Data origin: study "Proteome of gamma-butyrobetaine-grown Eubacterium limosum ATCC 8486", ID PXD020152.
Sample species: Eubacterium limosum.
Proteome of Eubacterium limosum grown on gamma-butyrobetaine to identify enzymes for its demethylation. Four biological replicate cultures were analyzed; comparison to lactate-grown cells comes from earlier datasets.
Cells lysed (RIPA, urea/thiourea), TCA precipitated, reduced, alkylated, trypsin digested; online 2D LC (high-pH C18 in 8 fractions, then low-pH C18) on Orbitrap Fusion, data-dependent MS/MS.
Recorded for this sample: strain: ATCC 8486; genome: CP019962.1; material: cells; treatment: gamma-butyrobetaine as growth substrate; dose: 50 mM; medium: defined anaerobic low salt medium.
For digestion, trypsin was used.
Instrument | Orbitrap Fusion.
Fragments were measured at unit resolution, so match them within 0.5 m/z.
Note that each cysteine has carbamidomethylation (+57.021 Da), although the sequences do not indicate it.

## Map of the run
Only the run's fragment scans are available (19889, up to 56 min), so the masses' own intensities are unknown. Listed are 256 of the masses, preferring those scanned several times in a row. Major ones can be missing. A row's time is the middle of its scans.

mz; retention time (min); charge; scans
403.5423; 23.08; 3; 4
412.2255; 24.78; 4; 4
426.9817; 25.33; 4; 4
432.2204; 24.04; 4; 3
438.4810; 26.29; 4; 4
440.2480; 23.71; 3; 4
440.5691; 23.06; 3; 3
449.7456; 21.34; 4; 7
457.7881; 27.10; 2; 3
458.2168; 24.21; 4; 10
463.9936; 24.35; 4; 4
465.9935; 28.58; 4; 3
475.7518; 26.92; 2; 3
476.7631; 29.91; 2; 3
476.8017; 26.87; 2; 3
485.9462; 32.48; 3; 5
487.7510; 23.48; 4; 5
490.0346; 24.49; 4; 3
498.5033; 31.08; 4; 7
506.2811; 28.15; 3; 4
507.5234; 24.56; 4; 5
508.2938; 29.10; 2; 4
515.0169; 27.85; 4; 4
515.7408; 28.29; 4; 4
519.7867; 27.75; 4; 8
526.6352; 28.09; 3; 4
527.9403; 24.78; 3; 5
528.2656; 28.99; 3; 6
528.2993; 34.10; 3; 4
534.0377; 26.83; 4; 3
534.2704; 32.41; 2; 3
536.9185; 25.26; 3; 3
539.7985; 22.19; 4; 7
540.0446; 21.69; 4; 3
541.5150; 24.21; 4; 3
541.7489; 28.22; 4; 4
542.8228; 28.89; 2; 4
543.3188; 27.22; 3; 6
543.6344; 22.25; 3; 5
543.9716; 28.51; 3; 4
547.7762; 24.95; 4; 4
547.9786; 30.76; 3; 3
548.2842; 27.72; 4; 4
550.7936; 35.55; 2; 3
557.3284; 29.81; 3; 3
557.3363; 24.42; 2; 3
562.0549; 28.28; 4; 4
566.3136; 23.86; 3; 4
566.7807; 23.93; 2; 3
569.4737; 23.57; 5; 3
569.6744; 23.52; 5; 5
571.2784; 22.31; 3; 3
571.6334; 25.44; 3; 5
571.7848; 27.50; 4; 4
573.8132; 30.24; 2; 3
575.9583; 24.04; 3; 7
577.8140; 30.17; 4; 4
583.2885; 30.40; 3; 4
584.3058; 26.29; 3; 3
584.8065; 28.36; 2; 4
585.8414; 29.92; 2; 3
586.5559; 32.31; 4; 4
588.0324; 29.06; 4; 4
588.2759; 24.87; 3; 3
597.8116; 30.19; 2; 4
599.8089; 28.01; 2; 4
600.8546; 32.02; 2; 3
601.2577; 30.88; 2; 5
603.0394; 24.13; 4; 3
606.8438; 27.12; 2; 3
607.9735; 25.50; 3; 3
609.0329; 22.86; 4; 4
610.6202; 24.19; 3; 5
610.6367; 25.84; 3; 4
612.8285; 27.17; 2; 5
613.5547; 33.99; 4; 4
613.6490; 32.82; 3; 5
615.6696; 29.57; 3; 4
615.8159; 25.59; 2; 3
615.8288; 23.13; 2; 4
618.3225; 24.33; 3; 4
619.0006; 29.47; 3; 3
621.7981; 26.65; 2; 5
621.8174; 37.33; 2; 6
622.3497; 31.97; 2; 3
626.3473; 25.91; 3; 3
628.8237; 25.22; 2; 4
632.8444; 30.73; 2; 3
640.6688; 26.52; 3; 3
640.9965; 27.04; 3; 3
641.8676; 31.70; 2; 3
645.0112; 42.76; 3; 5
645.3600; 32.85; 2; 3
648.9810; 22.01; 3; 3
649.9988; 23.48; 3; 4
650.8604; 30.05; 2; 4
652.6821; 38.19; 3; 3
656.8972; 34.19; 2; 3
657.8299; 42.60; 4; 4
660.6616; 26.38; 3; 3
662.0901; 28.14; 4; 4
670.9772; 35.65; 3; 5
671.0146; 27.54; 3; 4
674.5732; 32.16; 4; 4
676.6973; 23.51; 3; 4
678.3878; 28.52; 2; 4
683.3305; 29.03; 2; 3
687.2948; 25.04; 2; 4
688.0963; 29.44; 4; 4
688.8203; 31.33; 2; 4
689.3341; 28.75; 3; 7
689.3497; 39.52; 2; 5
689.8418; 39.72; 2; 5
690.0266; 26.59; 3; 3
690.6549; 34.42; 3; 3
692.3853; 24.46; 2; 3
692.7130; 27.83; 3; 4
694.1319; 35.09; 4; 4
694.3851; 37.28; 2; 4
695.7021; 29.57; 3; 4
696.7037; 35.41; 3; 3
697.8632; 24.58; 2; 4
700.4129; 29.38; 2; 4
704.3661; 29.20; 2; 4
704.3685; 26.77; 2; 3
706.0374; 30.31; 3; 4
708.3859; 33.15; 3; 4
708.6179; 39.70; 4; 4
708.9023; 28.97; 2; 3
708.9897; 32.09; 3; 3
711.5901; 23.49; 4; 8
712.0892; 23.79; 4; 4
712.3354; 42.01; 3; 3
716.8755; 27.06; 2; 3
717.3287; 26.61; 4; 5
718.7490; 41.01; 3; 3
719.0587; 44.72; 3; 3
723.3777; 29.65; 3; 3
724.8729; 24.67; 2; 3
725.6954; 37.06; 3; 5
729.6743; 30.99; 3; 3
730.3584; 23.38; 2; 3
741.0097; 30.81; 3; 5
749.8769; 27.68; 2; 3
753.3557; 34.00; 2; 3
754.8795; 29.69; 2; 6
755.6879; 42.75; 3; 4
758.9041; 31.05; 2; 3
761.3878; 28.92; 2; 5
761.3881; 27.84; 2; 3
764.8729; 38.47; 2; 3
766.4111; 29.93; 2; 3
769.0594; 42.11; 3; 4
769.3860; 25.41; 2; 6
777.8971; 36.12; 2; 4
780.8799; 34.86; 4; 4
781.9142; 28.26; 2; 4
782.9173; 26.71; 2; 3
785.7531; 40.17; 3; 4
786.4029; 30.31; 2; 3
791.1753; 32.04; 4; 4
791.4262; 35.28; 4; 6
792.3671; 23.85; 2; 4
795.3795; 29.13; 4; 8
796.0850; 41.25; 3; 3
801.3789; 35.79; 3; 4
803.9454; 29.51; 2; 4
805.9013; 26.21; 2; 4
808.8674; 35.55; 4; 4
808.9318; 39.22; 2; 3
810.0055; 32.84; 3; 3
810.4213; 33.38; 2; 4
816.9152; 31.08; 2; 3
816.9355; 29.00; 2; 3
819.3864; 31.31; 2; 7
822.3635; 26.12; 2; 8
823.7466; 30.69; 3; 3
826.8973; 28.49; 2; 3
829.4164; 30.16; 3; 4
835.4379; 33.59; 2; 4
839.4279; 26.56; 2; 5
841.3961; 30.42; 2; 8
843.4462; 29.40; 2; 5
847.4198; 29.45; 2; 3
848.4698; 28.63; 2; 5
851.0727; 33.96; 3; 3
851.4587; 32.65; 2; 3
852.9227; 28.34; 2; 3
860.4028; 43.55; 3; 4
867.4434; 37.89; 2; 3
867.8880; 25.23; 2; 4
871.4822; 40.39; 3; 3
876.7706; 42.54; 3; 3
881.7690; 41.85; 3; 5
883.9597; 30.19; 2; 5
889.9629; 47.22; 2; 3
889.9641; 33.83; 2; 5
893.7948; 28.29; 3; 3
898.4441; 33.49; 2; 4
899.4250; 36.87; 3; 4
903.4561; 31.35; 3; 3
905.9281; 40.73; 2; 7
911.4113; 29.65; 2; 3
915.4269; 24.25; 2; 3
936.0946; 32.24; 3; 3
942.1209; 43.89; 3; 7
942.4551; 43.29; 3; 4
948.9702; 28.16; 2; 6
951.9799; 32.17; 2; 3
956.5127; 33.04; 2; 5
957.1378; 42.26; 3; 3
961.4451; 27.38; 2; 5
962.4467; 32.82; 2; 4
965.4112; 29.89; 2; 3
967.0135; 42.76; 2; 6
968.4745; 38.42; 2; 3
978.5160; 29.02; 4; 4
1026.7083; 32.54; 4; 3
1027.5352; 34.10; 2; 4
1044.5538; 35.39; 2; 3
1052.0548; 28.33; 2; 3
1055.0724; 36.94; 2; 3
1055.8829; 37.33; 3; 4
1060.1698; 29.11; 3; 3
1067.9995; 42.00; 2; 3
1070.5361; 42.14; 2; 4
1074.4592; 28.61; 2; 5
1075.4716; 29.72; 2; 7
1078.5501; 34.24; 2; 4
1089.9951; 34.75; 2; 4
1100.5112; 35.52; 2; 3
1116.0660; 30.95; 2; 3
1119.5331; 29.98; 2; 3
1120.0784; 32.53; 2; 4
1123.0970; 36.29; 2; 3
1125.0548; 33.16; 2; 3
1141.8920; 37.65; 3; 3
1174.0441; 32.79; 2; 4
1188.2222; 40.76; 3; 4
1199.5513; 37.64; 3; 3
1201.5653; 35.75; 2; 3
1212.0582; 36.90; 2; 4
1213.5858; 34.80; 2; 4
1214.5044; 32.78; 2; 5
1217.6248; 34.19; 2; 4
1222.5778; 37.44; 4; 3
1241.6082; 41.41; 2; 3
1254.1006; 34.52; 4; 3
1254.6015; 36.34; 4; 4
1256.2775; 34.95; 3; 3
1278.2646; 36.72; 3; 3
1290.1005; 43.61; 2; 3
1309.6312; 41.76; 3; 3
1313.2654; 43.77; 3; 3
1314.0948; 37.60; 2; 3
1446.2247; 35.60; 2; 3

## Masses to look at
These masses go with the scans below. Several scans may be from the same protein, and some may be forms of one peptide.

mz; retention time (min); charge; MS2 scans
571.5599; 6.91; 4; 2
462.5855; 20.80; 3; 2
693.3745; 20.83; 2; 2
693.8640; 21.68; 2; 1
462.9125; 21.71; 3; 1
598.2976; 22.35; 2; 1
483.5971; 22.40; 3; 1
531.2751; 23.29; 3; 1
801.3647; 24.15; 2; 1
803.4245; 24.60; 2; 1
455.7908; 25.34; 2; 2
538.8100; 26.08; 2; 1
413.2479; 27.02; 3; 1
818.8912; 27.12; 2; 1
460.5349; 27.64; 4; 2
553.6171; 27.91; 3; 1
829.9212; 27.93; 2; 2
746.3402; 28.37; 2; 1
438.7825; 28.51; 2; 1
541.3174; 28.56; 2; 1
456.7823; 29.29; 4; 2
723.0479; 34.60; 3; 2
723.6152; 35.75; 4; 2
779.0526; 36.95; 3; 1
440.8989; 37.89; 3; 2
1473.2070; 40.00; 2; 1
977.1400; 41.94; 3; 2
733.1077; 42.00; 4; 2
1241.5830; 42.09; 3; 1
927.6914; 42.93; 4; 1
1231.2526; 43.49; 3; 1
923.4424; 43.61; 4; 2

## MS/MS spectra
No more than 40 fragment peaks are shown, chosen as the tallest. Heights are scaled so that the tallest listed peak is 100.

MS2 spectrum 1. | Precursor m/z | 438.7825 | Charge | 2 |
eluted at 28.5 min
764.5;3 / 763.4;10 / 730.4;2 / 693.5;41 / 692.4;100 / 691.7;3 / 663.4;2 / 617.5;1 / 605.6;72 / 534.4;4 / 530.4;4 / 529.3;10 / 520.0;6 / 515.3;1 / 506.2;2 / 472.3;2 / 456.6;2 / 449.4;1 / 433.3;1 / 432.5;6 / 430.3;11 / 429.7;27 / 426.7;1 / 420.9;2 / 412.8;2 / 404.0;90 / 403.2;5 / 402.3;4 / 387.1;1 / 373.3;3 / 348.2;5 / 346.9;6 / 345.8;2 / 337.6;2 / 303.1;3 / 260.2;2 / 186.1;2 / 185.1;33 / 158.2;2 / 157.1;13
Proposed peptide: LAYGVILK
Reliability: 0.99
Alternative assignments: none close
Matched peaks: [(157.1, "a2"), (185.1, "b2"), (260.2, "y2"), (346.9, "y6++"), (348.2, "b3"), (373.3, "y3"), (429.7, "p-H2O++"), (529.3, "y5"), (530.4, "y5 iso1"), (692.4, "y6"), (693.5, "y6 iso1"), (730.4, "b7"), (763.4, "y7"), (764.5, "y7 iso1")]

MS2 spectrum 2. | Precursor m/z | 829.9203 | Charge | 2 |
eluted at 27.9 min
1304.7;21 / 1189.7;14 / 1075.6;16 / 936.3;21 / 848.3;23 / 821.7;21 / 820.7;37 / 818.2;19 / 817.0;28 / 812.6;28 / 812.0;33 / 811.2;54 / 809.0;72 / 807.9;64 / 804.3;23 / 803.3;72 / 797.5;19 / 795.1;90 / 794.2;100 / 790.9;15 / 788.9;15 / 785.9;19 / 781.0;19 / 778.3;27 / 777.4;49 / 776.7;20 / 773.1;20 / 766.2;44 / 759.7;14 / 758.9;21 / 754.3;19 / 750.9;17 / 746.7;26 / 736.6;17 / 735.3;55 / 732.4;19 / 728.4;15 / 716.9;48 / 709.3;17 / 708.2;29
Proposed peptide: LLQDNNLIFCSHGK
Reliability: 0.99
Alternative assignments: none close
Matched peaks: [(716.9, "y12++"), (735.3, "y6"), (811.2, "b7"), (820.7, "p-H2O++"), (848.3, "y7"), (1075.6, "y9"), (1189.7, "y10"), (1304.7, "y11")]

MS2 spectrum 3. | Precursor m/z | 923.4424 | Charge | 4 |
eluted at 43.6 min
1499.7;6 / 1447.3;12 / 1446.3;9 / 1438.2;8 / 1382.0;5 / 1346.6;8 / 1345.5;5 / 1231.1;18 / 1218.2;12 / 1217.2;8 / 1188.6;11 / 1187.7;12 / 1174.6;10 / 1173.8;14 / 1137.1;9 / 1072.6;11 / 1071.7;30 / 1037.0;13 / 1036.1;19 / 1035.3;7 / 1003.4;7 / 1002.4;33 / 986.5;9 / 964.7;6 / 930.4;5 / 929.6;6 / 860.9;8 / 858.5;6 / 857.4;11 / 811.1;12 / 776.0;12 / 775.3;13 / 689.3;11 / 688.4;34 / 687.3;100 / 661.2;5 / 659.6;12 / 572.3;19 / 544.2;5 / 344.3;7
Proposed peptide: MDVLLPLFDDADPTWELVAMTCDNAGIPNTVEK
Reliability: 0.90
Alternative assignments: none close
Matched peaks: [(344.3, "y6++"), (544.2, "a5"), (572.3, "b5"), (659.6, "y12++"), (687.3, "y6"), (688.4, "y6 iso1"), (775.3, "y14++"), (811.1, "y15++"), (857.4, "y8"), (858.5, "y8 iso1"), (929.6, "b8"), (986.5, "b17++"), (1036.1, "b18++"), (1071.7, "b19++"), (1137.1, "b20++"), (1173.8, "y21++"), (1187.7, "b21++"), (1231.1, "y22++"), (1345.5, "b12"), (1446.3, "b26++ or y26-H2O++")]

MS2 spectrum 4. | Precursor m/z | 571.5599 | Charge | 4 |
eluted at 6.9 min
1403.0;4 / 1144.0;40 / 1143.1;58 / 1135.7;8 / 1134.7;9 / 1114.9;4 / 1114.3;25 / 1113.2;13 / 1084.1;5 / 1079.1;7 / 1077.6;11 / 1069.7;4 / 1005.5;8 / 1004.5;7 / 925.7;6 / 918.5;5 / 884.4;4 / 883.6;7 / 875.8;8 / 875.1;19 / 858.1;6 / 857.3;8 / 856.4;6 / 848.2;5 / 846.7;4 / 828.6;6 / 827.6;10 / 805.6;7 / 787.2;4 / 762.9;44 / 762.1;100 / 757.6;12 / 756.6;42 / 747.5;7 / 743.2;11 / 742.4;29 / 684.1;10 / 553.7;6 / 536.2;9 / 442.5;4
Proposed peptide: no confident match

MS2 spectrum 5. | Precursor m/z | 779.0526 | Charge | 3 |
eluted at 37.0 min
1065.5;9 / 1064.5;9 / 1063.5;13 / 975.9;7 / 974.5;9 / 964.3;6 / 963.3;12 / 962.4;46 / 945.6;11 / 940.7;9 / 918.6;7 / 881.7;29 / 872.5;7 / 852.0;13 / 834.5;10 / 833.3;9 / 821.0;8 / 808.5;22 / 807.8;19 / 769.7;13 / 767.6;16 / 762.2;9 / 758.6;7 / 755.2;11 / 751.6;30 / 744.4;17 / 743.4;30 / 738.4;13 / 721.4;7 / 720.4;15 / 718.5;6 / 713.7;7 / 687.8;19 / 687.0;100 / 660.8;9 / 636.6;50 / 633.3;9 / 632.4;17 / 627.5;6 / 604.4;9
Proposed peptide: SNLEEFLETPEADNLSLDVAK picked at isotope +1
Reliability: 0.90
Alternative assignments: none close
Matched peaks: [(627.5, "y12-H2O++"), (632.4, "y6"), (636.6, "y12++"), (687.0, "y13++"), (720.4, "b6"), (721.4, "b6 iso1"), (738.4, "b13++"), (751.6, "y14++"), (807.8, "y15++"), (833.3, "b7"), (852.0, "b15++"), (872.5, "y16-H2O++"), (881.7, "y16++"), (962.4, "b8"), (963.3, "b8 iso1"), (974.5, "y9"), (1063.5, "b9"), (1064.5, "b9 iso1")]

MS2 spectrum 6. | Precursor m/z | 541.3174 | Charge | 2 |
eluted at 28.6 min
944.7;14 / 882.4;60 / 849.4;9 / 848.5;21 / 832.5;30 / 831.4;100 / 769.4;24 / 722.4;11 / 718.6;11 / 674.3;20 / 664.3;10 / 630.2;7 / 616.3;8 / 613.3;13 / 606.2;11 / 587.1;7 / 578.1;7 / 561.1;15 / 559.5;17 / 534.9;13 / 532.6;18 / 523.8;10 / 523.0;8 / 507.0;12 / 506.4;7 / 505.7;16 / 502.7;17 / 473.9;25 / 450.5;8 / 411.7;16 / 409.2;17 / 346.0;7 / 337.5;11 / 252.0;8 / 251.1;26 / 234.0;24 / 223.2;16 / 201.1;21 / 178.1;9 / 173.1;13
Proposed peptide: HILELLESK
Reliability: 0.99
Alternative assignments: none close
Matched peaks: [(223.2, "a2"), (234.0, "y2"), (251.1, "b2"), (606.2, "b5"), (718.6, "y6"), (831.4, "y7"), (832.5, "y7 iso1"), (848.5, "b7"), (849.4, "b7 iso1"), (944.7, "y8")]

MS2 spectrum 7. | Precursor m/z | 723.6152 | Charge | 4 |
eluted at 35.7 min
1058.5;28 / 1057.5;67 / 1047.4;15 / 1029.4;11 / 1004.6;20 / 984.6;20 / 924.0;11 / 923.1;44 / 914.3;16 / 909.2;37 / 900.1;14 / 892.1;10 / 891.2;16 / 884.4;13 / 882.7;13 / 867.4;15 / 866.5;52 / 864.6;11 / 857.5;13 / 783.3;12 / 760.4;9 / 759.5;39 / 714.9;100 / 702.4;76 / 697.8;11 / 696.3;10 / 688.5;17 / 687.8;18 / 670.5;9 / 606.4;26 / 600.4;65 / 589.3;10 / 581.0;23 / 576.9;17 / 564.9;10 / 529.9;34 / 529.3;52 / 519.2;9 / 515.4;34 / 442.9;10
Proposed peptide: AIAQAEAGATYIDVCAGTAPEIELESLK
Reliability: 0.90
Alternative assignments: none close
Matched peaks: [(529.3, "y9++"), (564.9, "y10++"), (589.3, "y5"), (687.8, "b14++"), (759.5, "y14++"), (783.3, "b9"), (866.5, "y16++"), (882.7, "b18++"), (884.4, "b10"), (909.2, "b19-H2O++"), (923.1, "y17++"), (1004.6, "y18++"), (1029.4, "b11-H2O"), (1047.4, "b11"), (1057.5, "y9"), (1058.5, "y9 iso1")]

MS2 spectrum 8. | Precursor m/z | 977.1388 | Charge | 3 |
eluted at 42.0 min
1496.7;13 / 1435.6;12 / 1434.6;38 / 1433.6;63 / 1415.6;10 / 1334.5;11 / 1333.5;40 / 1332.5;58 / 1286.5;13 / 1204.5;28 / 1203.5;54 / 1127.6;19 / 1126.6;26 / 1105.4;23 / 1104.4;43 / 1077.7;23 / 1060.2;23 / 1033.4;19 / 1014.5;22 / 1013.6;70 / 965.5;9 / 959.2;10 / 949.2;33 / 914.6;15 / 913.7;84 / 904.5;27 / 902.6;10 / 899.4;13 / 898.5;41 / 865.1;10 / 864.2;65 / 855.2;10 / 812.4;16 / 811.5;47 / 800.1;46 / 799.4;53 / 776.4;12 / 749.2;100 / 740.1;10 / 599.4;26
Proposed peptide: WMMDIVQEAVETPLCIDSPDPEILK
Reliability: 0.99
Alternative assignments: none close
Matched peaks: [(599.4, "y5"), (749.2, "y13++"), (776.4, "b6"), (799.4, "y14++"), (811.5, "y7"), (812.4, "y7 iso1"), (864.2, "y15++"), (898.5, "y8"), (899.4, "y8 iso1"), (902.6, "b15++"), (904.5, "b7 or y16-H2O++"), (913.7, "y16++"), (949.2, "y17++"), (959.2, "b16++"), (1013.6, "y9 or y18++"), (1033.4, "b8"), (1060.2, "b18++"), (1077.7, "y19++"), (1104.4, "b9"), (1105.4, "b9 iso1"), (1126.6, "y10"), (1127.6, "y10 iso1"), (1203.5, "b10"), (1204.5, "b10 iso1"), (1286.5, "y11"), (1332.5, "b11"), (1333.5, "b11 iso1"), (1415.6, "b12-H2O"), (1433.6, "b12"), (1434.6, "b12 iso1"), (1496.7, "y13")]

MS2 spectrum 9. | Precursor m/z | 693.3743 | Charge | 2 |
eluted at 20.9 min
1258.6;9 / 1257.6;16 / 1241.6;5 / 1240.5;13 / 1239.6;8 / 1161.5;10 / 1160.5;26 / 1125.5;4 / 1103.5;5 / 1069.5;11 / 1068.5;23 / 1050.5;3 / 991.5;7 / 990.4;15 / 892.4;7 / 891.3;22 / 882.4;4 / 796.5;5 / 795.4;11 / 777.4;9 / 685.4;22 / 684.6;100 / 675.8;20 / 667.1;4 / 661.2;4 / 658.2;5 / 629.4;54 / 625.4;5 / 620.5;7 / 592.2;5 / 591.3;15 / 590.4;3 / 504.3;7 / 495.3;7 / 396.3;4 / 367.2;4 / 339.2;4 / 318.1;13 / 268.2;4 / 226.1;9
Proposed peptide: KPGLVNSVSGEGNK
Reliability: 0.99
Alternative assignments: none close
Matched peaks: [(226.1, "b2"), (318.1, "y3"), (396.3, "b4"), (495.3, "b5"), (504.3, "y5"), (591.3, "y6 or b6-H2O"), (629.4, "y13++"), (684.6, "p-H2O++"), (777.4, "y8"), (795.4, "b8"), (796.5, "b8 iso1"), (882.4, "b9"), (891.3, "y9"), (892.4, "y9 iso1"), (990.4, "y10"), (991.5, "y10 iso1"), (1050.5, "b11-H2O"), (1068.5, "b11"), (1069.5, "b11 iso1"), (1103.5, "y11"), (1125.5, "b12"), (1160.5, "y12"), (1161.5, "y12 iso1"), (1239.6, "b13"), (1240.5, "y13-NH3"), (1241.6, "y13-NH3 iso1"), (1257.6, "y13"), (1258.6, "y13 iso1")]

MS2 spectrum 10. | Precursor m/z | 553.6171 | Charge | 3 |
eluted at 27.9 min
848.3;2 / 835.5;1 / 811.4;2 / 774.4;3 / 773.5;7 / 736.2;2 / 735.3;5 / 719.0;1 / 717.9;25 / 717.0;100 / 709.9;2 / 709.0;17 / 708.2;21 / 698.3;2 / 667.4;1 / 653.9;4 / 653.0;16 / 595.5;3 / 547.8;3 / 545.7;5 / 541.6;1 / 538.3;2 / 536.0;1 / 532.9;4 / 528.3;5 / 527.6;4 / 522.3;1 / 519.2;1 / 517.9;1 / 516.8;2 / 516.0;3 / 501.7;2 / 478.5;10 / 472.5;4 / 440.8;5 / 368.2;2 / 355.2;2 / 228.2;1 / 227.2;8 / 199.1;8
The same neutral mass as scan 2, in a different charge state and at about the same time. The peaks in common include that scan's b7, y6 and y12++.
Proposed peptide: LLQDNNLIFCSHGK
Reliability: 0.99
Alternative assignments: none close
Matched peaks: [(199.1, "a2"), (227.2, "b2"), (478.5, "y12+++"), (516.0, "y13+++"), (547.8, "p-H2O+++"), (595.5, "y10++"), (653.0, "y11++"), (708.2, "y12-H2O++ or y12-NH3++"), (717.0, "y12++"), (735.3, "y6"), (736.2, "y6 iso1"), (773.5, "y13++"), (811.4, "b7")]

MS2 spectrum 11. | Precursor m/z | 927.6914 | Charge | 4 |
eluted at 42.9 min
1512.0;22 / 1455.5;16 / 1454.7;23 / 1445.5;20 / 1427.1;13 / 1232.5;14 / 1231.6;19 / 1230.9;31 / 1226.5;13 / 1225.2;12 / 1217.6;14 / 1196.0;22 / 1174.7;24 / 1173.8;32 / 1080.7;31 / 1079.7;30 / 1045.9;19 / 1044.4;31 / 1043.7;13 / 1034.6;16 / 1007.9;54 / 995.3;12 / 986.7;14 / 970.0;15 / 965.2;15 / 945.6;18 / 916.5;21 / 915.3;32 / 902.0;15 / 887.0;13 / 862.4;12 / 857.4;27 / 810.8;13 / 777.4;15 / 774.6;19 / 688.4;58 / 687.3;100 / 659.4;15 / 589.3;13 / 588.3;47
Proposed peptide: M[+15.9949]DVLLPLFDDADPTWELVAMTCDNAGIPNTVEK picked at isotope +1
Reliability: 0.90
Alternative assignments: none close
Matched peaks: [(588.3, "b5"), (589.3, "b5 iso1"), (659.4, "y12++"), (687.3, "y6"), (688.4, "y6 iso1"), (810.8, "y15++"), (857.4, "y8"), (945.6, "b8"), (1044.4, "b18++"), (1079.7, "b19++"), (1173.8, "y21++"), (1196.0, "b21++"), (1230.9, "y22++"), (1512.0, "y27++")]

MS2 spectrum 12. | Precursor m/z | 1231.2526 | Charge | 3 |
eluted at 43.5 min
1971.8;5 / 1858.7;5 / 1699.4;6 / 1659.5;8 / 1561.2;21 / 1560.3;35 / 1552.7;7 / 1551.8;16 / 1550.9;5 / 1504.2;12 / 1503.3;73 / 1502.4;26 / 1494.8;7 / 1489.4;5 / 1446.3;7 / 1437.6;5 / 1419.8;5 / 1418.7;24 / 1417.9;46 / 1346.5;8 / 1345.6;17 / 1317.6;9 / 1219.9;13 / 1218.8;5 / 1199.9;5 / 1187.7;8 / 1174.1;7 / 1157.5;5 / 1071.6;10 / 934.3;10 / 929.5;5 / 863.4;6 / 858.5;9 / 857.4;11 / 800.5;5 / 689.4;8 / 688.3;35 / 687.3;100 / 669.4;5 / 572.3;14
Proposed peptide: MDVLLPLFDDADPTWELVAMTCDNAGIPNTVEK picked at isotope +1
Reliability: 0.90
Alternative assignments: none close
Matched peaks: [(572.3, "b5"), (687.3, "y6"), (688.3, "y6 iso1"), (800.5, "y7"), (857.4, "y8"), (929.5, "b8"), (1071.6, "b19++"), (1157.5, "y11"), (1187.7, "b21++"), (1317.6, "y12"), (1345.6, "b12"), (1346.5, "b12 iso1"), (1417.9, "b25++"), (1502.4, "b27++ or y27-H2O++"), (1560.3, "y28++"), (1699.4, "b31-H2O++"), (1858.7, "b16"), (1971.8, "b17")]

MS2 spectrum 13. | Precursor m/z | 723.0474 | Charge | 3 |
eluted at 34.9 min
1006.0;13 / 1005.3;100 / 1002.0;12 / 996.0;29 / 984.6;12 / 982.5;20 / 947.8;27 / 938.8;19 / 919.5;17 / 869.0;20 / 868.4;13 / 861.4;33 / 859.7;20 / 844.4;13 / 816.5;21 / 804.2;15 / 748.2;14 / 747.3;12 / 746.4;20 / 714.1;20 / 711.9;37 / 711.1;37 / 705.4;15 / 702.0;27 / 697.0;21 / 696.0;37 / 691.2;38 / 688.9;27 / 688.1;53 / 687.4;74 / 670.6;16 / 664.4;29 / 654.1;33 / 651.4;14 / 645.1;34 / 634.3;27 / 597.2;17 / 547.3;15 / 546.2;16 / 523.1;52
Proposed peptide: SADGTELLIHVGIDTVNLDGK
Reliability: 0.99
Alternative assignments: none close
Matched peaks: [(546.2, "y5"), (597.2, "b12++"), (634.3, "y12++"), (645.1, "y6 or b13-H2O++"), (654.1, "b13++"), (670.6, "y19+++"), (691.2, "y13++"), (711.1, "b14++"), (746.4, "y7"), (804.2, "y15++"), (844.4, "y8-NH3"), (859.7, "b17-H2O++ or y16-H2O++"), (861.4, "y8"), (868.4, "b17++ or y16++"), (947.8, "y18++"), (982.5, "b19++"), (1005.3, "y19++")]

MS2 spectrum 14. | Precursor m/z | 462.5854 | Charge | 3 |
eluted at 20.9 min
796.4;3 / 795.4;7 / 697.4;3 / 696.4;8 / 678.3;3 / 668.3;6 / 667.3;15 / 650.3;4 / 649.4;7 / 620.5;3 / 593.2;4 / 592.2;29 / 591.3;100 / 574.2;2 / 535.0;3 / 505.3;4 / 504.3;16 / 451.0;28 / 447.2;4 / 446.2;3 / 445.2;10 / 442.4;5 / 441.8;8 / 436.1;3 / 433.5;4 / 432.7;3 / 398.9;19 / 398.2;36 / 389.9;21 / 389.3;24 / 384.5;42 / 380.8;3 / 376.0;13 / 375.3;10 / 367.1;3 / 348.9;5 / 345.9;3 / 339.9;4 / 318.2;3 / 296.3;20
The same neutral mass as scan 9, at another charge and at about the same time. Recurring here: scan 9's b8, y3 and y5.
Proposed peptide: KPGLVNSVSGEGNK
Reliability: 0.99
Alternative assignments: none close
Matched peaks: [(296.3, "y6++ or b6-H2O++"), (318.2, "y3"), (345.9, "y7++"), (389.3, "y8++ or b8-H2O++"), (398.2, "b8++"), (441.8, "b9++"), (447.2, "y4"), (504.3, "y5"), (505.3, "y5 iso1"), (574.2, "y6-NH3"), (591.3, "y6"), (592.2, "y6 iso1"), (678.3, "b7-H2O"), (696.4, "b7"), (697.4, "b7 iso1"), (795.4, "b8"), (796.4, "b8 iso1")]

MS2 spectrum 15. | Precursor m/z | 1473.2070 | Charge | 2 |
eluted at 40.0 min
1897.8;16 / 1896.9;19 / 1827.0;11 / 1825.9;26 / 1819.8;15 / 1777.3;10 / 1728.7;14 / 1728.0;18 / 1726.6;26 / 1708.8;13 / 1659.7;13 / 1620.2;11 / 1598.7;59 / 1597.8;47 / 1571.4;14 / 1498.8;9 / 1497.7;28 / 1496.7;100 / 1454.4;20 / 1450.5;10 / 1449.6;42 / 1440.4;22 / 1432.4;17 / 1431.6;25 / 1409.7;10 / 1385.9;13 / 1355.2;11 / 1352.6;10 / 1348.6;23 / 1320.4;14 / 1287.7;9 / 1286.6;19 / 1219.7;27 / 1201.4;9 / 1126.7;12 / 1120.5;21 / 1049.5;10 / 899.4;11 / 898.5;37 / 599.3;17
Proposed peptide: WMM[+15.9949]DIVQEAVETPLCIDSPDPEILK
Reliability: 0.45
Alternative assignments: WM[+15.9949]MDIVQEAVETPLCIDSPDPEILK (0.45)
The fragments leave the site open.
Matched peaks under the best match: [(599.3, "y5"), (898.5, "y8"), (899.4, "y8 iso1"), (1049.5, "b8"), (1120.5, "b9"), (1126.7, "y10"), (1201.4, "b10-H2O"), (1219.7, "b10"), (1286.6, "y11"), (1287.7, "y11 iso1"), (1348.6, "b11"), (1431.6, "b12-H2O"), (1432.4, "b12-H2O iso1"), (1449.6, "b12"), (1450.5, "b12 iso1"), (1496.7, "y13"), (1497.7, "y13 iso1"), (1597.8, "y14"), (1659.7, "b14"), (1708.8, "y15-H2O"), (1819.8, "b15"), (1825.9, "y16"), (1827.0, "y16 iso1"), (1896.9, "y17"), (1897.8, "y17 iso1")]

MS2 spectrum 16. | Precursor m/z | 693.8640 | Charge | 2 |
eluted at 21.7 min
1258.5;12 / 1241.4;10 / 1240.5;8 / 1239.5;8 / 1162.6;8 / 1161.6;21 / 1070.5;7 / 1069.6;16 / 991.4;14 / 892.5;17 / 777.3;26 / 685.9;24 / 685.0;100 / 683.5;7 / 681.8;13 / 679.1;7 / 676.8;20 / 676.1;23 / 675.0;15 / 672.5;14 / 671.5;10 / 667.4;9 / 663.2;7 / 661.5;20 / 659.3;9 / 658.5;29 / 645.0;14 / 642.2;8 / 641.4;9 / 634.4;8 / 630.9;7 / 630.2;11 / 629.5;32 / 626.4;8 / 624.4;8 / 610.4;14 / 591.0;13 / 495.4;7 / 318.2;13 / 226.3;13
Relative to scan 9, this peptide measures about 0.98 Da heavier. Shared peaks include that scan's b2, b5, y3, y8 and y13++.
Proposed peptide: KPGLVN[+0.9840]SVSGEGNK
Reliability: 0.99
Alternative assignments: none close
Matched peaks: [(226.3, "b2"), (318.2, "y3"), (495.4, "b5"), (610.4, "b6"), (629.5, "y13++"), (685.0, "p-H2O++"), (777.3, "y8"), (892.5, "y9"), (991.4, "y10"), (1069.6, "b11"), (1070.5, "b11 iso1"), (1161.6, "y12"), (1162.6, "y12 iso1"), (1258.5, "y13")]

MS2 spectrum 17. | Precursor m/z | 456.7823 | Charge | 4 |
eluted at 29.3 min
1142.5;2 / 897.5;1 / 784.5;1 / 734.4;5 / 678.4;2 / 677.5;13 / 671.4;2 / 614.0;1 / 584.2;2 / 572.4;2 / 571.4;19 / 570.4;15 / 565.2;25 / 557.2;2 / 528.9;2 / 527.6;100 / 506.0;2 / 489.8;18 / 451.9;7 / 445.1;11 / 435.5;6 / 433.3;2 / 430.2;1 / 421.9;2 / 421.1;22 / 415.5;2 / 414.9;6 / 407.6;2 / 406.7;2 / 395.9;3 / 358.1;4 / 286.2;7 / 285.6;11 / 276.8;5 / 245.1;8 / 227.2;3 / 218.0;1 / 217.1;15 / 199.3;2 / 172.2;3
Proposed peptide: MIIIGEKLN[+0.9840]GAIPVVKK
Reliability: 0.65
Alternative assignments: none close
Matched peaks: [(217.1, "a2"), (227.2, "b2-H2O"), (245.1, "b2"), (285.6, "y5++"), (358.1, "b3"), (451.9, "y13+++"), (489.8, "y14+++"), (527.6, "y15+++"), (565.2, "y16+++"), (570.4, "y5"), (571.4, "b11++"), (677.5, "y13++"), (734.4, "y14++")]

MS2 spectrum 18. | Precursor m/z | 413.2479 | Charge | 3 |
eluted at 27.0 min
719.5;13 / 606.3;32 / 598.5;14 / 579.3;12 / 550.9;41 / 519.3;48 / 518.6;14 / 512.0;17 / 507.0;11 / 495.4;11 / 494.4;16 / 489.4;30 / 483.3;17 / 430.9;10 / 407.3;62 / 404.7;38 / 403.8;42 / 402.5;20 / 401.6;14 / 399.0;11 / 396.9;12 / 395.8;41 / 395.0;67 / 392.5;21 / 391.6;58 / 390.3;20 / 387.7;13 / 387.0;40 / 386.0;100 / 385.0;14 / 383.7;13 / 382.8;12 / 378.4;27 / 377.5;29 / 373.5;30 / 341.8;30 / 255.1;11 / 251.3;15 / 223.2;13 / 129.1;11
Relative to scan 6, the neutral mass is about 156.10 Da heavier. Shared peaks include scan 6's b2 and b5. Shifted by that mass: scan 6's y2 to 390.3 (y3 here).
Proposed peptide: HILELLESKR
Reliability: 0.99
Alternative assignments: none close
Matched peaks: [(223.2, "a2"), (251.3, "b2"), (373.5, "y6++"), (390.3, "y3"), (407.3, "p-H2O+++"), (494.4, "y8++"), (519.3, "y4"), (550.9, "y9++"), (606.3, "b5"), (719.5, "b6")]

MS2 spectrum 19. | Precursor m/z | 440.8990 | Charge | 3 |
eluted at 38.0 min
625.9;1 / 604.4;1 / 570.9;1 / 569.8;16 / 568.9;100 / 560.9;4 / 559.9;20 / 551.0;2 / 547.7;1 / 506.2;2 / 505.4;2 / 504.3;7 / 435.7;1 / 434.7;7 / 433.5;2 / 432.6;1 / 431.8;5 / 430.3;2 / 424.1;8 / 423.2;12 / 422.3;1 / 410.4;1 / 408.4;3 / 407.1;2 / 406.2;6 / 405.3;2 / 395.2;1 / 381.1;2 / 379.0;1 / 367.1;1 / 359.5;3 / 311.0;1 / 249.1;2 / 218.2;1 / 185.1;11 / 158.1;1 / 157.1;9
Proposed peptide: AIEEKDEAFIR
Reliability: 0.98
Alternative assignments: none close
Matched peaks: [(157.1, "a2 or y1-H2O"), (185.1, "b2"), (408.4, "b7++"), (504.3, "y8++"), (506.2, "y4"), (559.9, "y9-H2O++"), (568.9, "y9++")]

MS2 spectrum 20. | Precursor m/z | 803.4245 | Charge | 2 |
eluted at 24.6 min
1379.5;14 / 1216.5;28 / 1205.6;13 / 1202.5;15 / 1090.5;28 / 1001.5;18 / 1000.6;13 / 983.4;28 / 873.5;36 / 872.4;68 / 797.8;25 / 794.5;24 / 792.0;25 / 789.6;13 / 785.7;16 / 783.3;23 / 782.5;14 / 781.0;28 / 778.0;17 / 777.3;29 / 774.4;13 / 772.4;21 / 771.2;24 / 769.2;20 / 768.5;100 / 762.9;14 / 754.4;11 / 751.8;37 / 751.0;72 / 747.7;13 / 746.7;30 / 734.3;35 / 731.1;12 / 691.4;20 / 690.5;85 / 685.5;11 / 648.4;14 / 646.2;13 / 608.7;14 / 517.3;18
Proposed peptide: LLYSEQPEEIKEK
Reliability: 0.99
Alternative assignments: none close
Matched peaks: [(517.3, "y4"), (608.7, "y10++"), (646.2, "y5"), (690.5, "y11++"), (734.3, "b6"), (794.5, "p-H2O++"), (872.4, "y7"), (873.5, "y7 iso1"), (983.4, "y8-NH3"), (1000.6, "y8"), (1202.5, "b10"), (1216.5, "y10"), (1379.5, "y11")]

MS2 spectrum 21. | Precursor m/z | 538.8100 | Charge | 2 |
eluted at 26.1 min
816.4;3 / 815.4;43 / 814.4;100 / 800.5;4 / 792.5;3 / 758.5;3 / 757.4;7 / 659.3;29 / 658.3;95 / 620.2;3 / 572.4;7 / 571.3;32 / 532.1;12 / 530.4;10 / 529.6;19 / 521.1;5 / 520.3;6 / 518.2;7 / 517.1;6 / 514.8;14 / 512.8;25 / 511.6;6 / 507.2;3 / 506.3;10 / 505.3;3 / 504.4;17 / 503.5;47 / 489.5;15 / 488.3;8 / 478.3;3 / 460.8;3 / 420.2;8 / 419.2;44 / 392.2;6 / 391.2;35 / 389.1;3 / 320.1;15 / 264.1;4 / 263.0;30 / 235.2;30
Proposed peptide: VYGVSPVTVR
Reliability: 0.99
Alternative assignments: none close
Matched peaks: [(235.2, "a2"), (263.0, "b2"), (320.1, "b3"), (391.2, "a4"), (419.2, "b4"), (420.2, "b4 iso1"), (488.3, "b5-H2O"), (489.5, "y9++"), (506.3, "b5"), (507.2, "b5 iso1"), (529.6, "p-H2O++"), (571.3, "y5"), (572.4, "y5 iso1"), (658.3, "y6"), (659.3, "y6 iso1"), (757.4, "y7"), (758.5, "y7 iso1"), (814.4, "y8"), (815.4, "y8 iso1")]

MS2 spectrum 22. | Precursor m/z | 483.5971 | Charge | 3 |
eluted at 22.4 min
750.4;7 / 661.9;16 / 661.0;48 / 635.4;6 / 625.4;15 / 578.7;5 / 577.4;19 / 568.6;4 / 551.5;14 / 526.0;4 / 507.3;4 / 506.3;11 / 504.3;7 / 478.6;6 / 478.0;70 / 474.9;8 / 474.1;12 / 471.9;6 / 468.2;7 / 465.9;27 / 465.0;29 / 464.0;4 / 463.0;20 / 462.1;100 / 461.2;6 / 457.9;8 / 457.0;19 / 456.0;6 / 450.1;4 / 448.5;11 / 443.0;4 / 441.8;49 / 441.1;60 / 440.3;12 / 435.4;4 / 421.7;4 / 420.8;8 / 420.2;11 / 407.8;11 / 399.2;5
Proposed peptide: KAIEEKDEAFIR
Reliability: 0.99
Alternative assignments: none close
Matched peaks: [(407.8, "b7++"), (435.4, "y3"), (441.1, "y11+++"), (478.0, "p-H2O+++"), (504.3, "y8++"), (506.3, "y4"), (507.3, "y4 iso1"), (625.4, "y10++"), (635.4, "y5"), (661.0, "y11++"), (750.4, "y6")]

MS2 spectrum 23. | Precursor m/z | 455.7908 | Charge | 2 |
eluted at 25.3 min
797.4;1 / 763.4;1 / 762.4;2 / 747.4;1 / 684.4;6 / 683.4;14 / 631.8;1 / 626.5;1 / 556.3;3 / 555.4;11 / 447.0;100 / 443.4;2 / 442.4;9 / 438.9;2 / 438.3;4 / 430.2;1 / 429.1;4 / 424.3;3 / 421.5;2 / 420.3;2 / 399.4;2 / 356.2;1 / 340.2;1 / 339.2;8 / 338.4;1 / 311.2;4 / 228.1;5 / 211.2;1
Proposed peptide: LNGAIPVVK
Reliability: 0.99
Alternative assignments: none close
Matched peaks: [(211.2, "b2-NH3"), (228.1, "b2"), (339.2, "b4-NH3"), (424.3, "y4-H2O"), (442.4, "y4"), (443.4, "y4 iso1"), (447.0, "p-H2O++"), (555.4, "y5"), (556.3, "y5 iso1"), (683.4, "y7"), (684.4, "y7 iso1")]

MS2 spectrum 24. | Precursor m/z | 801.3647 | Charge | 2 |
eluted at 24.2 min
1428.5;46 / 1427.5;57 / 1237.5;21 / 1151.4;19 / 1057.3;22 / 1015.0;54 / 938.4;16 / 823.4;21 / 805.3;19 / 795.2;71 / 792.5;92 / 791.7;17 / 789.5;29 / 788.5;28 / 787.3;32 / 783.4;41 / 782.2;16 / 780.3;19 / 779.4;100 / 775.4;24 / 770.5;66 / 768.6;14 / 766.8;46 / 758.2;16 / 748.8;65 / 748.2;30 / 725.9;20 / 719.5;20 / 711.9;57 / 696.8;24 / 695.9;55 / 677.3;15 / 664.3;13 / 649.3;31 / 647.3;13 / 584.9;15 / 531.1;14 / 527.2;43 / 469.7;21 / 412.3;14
Proposed peptide: TFVSNDDYDRVDR
Reliability: 0.99
Alternative assignments: none close
Matched peaks: [(412.3, "y6++"), (469.7, "y7++"), (527.2, "y8++"), (531.1, "b5-H2O"), (647.3, "b6-NH3"), (664.3, "b6"), (677.3, "y11++"), (779.4, "b7"), (780.3, "b7 iso1"), (792.5, "p-H2O++"), (805.3, "y6-H2O"), (823.4, "y6"), (938.4, "y7"), (1057.3, "b9"), (1237.5, "y10-NH3"), (1427.5, "b12"), (1428.5, "b12 iso1")]

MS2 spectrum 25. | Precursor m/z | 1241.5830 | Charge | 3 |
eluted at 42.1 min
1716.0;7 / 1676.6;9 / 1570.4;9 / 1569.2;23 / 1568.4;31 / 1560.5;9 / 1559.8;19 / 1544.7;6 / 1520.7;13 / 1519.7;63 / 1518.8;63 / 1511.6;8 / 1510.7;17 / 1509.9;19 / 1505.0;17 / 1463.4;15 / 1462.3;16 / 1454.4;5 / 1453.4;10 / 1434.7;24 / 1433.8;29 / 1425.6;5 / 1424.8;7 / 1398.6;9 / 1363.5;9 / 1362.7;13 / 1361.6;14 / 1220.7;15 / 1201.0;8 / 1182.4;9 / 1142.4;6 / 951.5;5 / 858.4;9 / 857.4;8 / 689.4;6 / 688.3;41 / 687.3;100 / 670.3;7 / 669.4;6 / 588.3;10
Proposed peptide: M[+15.9949]DVLLPLFDDADPTWELVAM[+15.9949]TCDNAGIPNTVEK
Reliability: 0.60
Alternative assignments: none close
Matched peaks: [(588.3, "b5"), (669.4, "y6-H2O"), (670.3, "y6-NH3"), (687.3, "y6"), (688.3, "y6 iso1"), (857.4, "y8"), (1361.6, "b12"), (1362.7, "b12 iso1"), (1398.6, "b24++"), (1424.8, "b25-H2O++"), (1433.8, "b25++"), (1453.4, "b26-H2O++"), (1462.3, "b26++"), (1509.9, "b27-H2O++"), (1518.8, "b27++"), (1559.8, "b14"), (1568.4, "y28++")]

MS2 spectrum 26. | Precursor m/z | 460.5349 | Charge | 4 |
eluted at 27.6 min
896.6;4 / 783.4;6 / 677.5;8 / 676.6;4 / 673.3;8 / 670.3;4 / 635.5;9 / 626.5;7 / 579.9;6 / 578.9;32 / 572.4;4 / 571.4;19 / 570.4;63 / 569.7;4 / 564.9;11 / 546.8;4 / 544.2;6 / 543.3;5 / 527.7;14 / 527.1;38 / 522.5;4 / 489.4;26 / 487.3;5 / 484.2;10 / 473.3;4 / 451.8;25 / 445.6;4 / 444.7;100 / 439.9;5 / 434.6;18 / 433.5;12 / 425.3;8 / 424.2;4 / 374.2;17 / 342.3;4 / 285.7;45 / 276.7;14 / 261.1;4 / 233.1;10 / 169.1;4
Proposed peptide: M[+15.9949]IIIGEKLNGAIPVVKK
Reliability: 0.99
Alternative assignments: none close
Matched peaks: [(233.1, "a2"), (261.1, "b2"), (285.7, "y5++"), (342.3, "y6++"), (374.2, "y3 or b3"), (451.8, "y13+++"), (473.3, "y4"), (487.3, "b4"), (489.4, "y14+++"), (527.1, "y15+++"), (543.3, "b10++"), (544.2, "b5"), (564.9, "y16+++"), (570.4, "y5"), (571.4, "y5 iso1"), (578.9, "b11++"), (626.5, "b12-H2O++"), (635.5, "b12++"), (673.3, "b6"), (896.6, "b8-H2O")]

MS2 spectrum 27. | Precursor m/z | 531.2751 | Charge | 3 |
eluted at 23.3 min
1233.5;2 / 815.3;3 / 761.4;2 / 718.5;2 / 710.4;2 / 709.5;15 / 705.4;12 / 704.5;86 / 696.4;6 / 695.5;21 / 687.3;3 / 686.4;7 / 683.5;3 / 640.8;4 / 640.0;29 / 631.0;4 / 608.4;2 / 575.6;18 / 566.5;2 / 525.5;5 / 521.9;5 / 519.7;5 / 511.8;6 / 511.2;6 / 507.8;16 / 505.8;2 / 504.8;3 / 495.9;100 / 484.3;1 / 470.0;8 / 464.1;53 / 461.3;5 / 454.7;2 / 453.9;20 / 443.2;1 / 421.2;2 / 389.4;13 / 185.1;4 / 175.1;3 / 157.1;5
Relative to scan 19, this peptide measures about 271.13 Da heavier. Shared peaks include scan 19's b2. Moved by the same mass, divided by the ion's charge: scan 19's y8++ to 640.0 (y10++ here), y9++ to 704.5 (y11++ here).
Proposed peptide: AIEEKDEAFIRDR
Reliability: 0.99
Alternative assignments: none close
Matched peaks: [(175.1, "y1"), (185.1, "b2"), (389.4, "y6++"), (443.2, "b4"), (453.9, "y7++"), (464.1, "y11-H2O+++"), (470.0, "y11+++"), (507.8, "y12+++"), (511.2, "y8++"), (525.5, "p-H2O+++"), (575.6, "y9++"), (640.0, "y10++"), (686.4, "b6"), (687.3, "b6 iso1"), (695.5, "y11-H2O++"), (704.5, "y11++"), (709.5, "b12++"), (815.3, "b7")]

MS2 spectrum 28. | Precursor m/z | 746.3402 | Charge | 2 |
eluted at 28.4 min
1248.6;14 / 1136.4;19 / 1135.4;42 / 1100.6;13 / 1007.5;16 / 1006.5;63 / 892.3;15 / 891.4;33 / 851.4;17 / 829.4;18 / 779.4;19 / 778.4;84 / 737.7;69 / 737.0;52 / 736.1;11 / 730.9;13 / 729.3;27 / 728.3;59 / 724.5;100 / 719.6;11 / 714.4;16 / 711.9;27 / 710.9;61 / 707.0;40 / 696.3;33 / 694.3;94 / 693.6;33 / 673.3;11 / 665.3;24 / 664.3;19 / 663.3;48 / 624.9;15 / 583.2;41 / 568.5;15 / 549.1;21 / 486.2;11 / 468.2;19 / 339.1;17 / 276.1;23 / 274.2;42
Proposed peptide: ENIEDLDNCITR
Reliability: 0.99
Alternative assignments: none close
Matched peaks: [(276.1, "y2"), (339.1, "b3-H2O"), (468.2, "b4-H2O"), (486.2, "b4"), (549.1, "y4"), (568.5, "y9++"), (583.2, "b5-H2O"), (624.9, "y10++"), (663.3, "y5"), (664.3, "y5 iso1"), (696.3, "b6-H2O"), (714.4, "b6"), (737.0, "p-H2O++"), (778.4, "y6"), (779.4, "y6 iso1"), (829.4, "b7"), (891.4, "y7"), (892.3, "y7 iso1"), (1006.5, "y8"), (1007.5, "y8 iso1"), (1135.4, "y9"), (1136.4, "y9 iso1"), (1248.6, "y10")]

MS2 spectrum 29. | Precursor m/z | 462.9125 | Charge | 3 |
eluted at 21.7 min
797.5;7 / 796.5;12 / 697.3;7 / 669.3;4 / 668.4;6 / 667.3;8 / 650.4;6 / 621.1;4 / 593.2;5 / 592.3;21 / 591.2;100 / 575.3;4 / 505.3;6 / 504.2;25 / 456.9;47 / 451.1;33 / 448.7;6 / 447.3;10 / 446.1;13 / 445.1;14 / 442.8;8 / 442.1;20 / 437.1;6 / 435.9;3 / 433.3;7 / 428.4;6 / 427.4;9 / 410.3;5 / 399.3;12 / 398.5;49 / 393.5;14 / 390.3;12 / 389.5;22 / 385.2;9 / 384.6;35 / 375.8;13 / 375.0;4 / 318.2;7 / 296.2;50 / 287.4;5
Compared with scan 14, the neutral mass is about 0.98 Da heavier. Recurring here: that scan's b8++, b9++, y3, y5 and y6.
Proposed peptide: KPGLVN[+0.9840]SVSGEGNK
Reliability: 0.75
Alternative assignments: none close
Matched peaks: [(296.2, "y6++"), (318.2, "y3"), (389.5, "y8++ or b8-H2O++"), (398.5, "b8++"), (433.3, "b9-H2O++"), (442.1, "b9++"), (456.9, "p-H2O+++"), (504.2, "y5"), (505.3, "y5 iso1"), (591.2, "y6"), (592.3, "y6 iso1"), (697.3, "b7"), (796.5, "b8"), (797.5, "b8 iso1")]

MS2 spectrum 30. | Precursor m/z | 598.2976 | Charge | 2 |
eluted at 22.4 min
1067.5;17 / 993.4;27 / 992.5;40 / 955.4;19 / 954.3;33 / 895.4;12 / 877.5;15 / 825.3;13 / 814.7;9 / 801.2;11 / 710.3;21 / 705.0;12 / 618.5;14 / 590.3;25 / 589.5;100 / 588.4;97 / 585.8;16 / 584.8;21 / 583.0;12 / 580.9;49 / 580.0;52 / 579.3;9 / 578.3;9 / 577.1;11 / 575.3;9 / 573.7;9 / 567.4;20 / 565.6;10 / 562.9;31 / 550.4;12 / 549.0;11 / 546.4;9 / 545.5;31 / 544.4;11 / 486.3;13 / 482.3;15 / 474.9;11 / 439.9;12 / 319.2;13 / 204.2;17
Proposed peptide: KIEDDIYN[+0.9840]GK
Reliability: 0.99
Alternative assignments: none close
Matched peaks: [(204.2, "y2"), (319.2, "y3"), (482.3, "y4"), (486.3, "b4"), (589.5, "p-H2O++"), (710.3, "y6"), (825.3, "y7"), (877.5, "b7"), (954.3, "y8"), (955.4, "y8 iso1"), (992.5, "b8"), (993.4, "b8 iso1"), (1067.5, "y9")]

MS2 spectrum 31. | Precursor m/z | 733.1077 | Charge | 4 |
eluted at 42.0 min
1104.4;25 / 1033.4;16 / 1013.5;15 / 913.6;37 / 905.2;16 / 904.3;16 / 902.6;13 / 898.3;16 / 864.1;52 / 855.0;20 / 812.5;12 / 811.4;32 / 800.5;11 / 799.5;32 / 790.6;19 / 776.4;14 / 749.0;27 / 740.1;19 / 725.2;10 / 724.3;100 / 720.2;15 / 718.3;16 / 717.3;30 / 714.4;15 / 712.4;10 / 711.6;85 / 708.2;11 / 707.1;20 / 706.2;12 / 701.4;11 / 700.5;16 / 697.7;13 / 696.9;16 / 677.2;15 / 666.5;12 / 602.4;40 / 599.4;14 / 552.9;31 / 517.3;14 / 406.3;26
The same neutral mass as scan 8, at another charge and at about the same time. Recurring here: that scan's b15++, y5, y7, y8, y13++, y14++, y15++ and y16++.
Proposed peptide: WMMDIVQEAVETPLCIDSPDPEILK
Reliability: 0.99
Alternative assignments: none close
Matched peaks: [(406.3, "y7++"), (552.9, "b9++"), (599.4, "y5"), (602.4, "b10++"), (677.2, "b5"), (700.5, "y12++"), (714.4, "y6"), (717.3, "b12++"), (749.0, "y13++"), (776.4, "b6"), (799.5, "y14++"), (811.4, "y7"), (812.5, "y7 iso1"), (855.0, "y15-H2O++"), (864.1, "y15++"), (898.3, "y8"), (902.6, "b15++"), (904.3, "b7"), (913.6, "y16++"), (1013.5, "y9 or y18++"), (1033.4, "b8"), (1104.4, "b9")]

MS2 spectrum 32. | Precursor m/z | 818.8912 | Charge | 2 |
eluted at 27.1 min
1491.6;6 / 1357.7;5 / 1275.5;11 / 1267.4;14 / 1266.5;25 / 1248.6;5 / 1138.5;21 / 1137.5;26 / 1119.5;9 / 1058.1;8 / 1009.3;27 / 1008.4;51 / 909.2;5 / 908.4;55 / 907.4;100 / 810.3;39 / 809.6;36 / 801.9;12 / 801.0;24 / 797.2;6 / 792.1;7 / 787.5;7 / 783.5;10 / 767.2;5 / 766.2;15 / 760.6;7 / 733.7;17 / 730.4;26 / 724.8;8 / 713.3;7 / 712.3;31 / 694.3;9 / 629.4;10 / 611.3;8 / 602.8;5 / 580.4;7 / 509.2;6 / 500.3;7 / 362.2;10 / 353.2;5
Proposed peptide: VASIEETPDDAFSQK
Reliability: 0.99
Alternative assignments: none close
Matched peaks: [(353.2, "b4-H2O"), (362.2, "y3"), (500.3, "b5"), (509.2, "y4"), (580.4, "y5"), (611.3, "b6-H2O"), (629.4, "b6"), (712.3, "b7-H2O"), (713.3, "b7-H2O iso1"), (724.8, "y13-H2O++"), (730.4, "b7"), (733.7, "y13++"), (809.6, "p-H2O++"), (810.3, "y7"), (907.4, "y8"), (908.4, "y8 iso1"), (1008.4, "y9"), (1009.3, "y9 iso1"), (1119.5, "y10-H2O"), (1137.5, "y10"), (1138.5, "y10 iso1"), (1248.6, "y11-H2O"), (1266.5, "y11"), (1267.4, "y11 iso1"), (1275.5, "b12")]

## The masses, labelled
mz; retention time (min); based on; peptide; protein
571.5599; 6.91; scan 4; unassigned; -
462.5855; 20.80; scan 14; KPGLVNSVSGEGNK; mtqA
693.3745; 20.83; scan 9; KPGLVNSVSGEGNK; mtqA
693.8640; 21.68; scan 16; KPGLVN[+0.9840]SVSGEGNK; mtqA
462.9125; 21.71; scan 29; KPGLVN[+0.9840]SVSGEGNK (uncertain); mtqA, if the peptide is right
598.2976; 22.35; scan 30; KIEDDIYN[+0.9840]GK; GntR family transcriptional regulator (A0ABT5UPQ2)
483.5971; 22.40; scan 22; KAIEEKDEAFIR; mtqA
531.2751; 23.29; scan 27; AIEEKDEAFIRDR; mtqA
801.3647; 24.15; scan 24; TFVSNDDYDRVDR; GntR family transcriptional regulator (A0ABT5UPQ2)
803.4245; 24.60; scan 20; LLYSEQPEEIKEK; GntR family transcriptional regulator (A0ABT5UPQ2)
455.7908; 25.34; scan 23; LNGAIPVVK; mtqA
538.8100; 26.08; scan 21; VYGVSPVTVR; GntR family transcriptional regulator (A0ABT5UPQ2)
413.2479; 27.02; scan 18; HILELLESKR; GntR family transcriptional regulator (A0ABT5UPQ2)
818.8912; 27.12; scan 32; VASIEETPDDAFSQK; PTS glucose transporter subunit IIA (A0AAC9W2Q2)
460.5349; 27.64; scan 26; M[+15.9949]IIIGEKLNGAIPVVKK; mtqA
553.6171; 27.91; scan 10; LLQDNNLIFCSHGK; GntR family transcriptional regulator (A0ABT5UPQ2)
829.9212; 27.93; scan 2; LLQDNNLIFCSHGK; GntR family transcriptional regulator (A0ABT5UPQ2)
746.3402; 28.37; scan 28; ENIEDLDNCITR; PTS glucose transporter subunit IIA (A0AAC9W2Q2)
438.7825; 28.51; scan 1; LAYGVILK; GntR family transcriptional regulator (A0ABT5UPQ2)
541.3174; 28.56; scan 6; HILELLESK; GntR family transcriptional regulator (A0ABT5UPQ2)
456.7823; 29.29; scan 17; MIIIGEKLN[+0.9840]GAIPVVKK (uncertain); mtqA, if the peptide is right
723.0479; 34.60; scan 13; SADGTELLIHVGIDTVNLDGK; PTS glucose transporter subunit IIA (A0AAC9W2Q2)
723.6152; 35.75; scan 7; AIAQAEAGATYIDVCAGTAPEIELESLK; mtqA
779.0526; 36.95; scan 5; SNLEEFLETPEADNLSLDVAK picked at isotope +1; PTS glucose transporter subunit IIA (A0AAC9W2Q2)
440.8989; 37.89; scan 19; AIEEKDEAFIR; mtqA
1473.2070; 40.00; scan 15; WMM[+15.9949]DIVQEAVETPLCIDSPDPEILK (site uncertain); mtqA
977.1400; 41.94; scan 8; WMMDIVQEAVETPLCIDSPDPEILK; mtqA
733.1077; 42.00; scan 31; WMMDIVQEAVETPLCIDSPDPEILK; mtqA
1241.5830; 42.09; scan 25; M[+15.9949]DVLLPLFDDADPTWELVAM[+15.9949]TCDNAGIPNTVEK (uncertain); mtqA, if the peptide is right
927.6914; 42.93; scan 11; M[+15.9949]DVLLPLFDDADPTWELVAMTCDNAGIPNTVEK picked at isotope +1; mtqA
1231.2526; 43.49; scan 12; MDVLLPLFDDADPTWELVAMTCDNAGIPNTVEK picked at isotope +1; mtqA
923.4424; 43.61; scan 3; MDVLLPLFDDADPTWELVAMTCDNAGIPNTVEK; mtqA

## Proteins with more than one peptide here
- Scans 1, 2, 6, 10, 18, 20, 21, 24 and 30: 8 peptides of GntR family transcriptional regulator (PTZ04_11745, A0ABT5UPQ2). These scans cover residues 14-23, 53-66, 288-297, 365-374, 407-427 and 469-481 of its 483 residues.
- Scans 3, 7, 8, 9, 11, 12, 14, 15, 16, 19, 22, 23, 26, 27 and 31: 9 peptides of Methylcorrinoid:tetrahydrofolate methyltransferase (mtqA, P0DX08). These scans cover residues 1-83 and 91-137 of its 271 residues. Scans 17, 25 and 29 may belong here too.
- Scans 5, 13, 28 and 32: 4 peptides of PTS glucose transporter subunit IIA (B2M23_10370, A0AAC9W2Q2). These scans cover residues 500-511, 555-575, 605-619 and 656-676 of its 743 residues.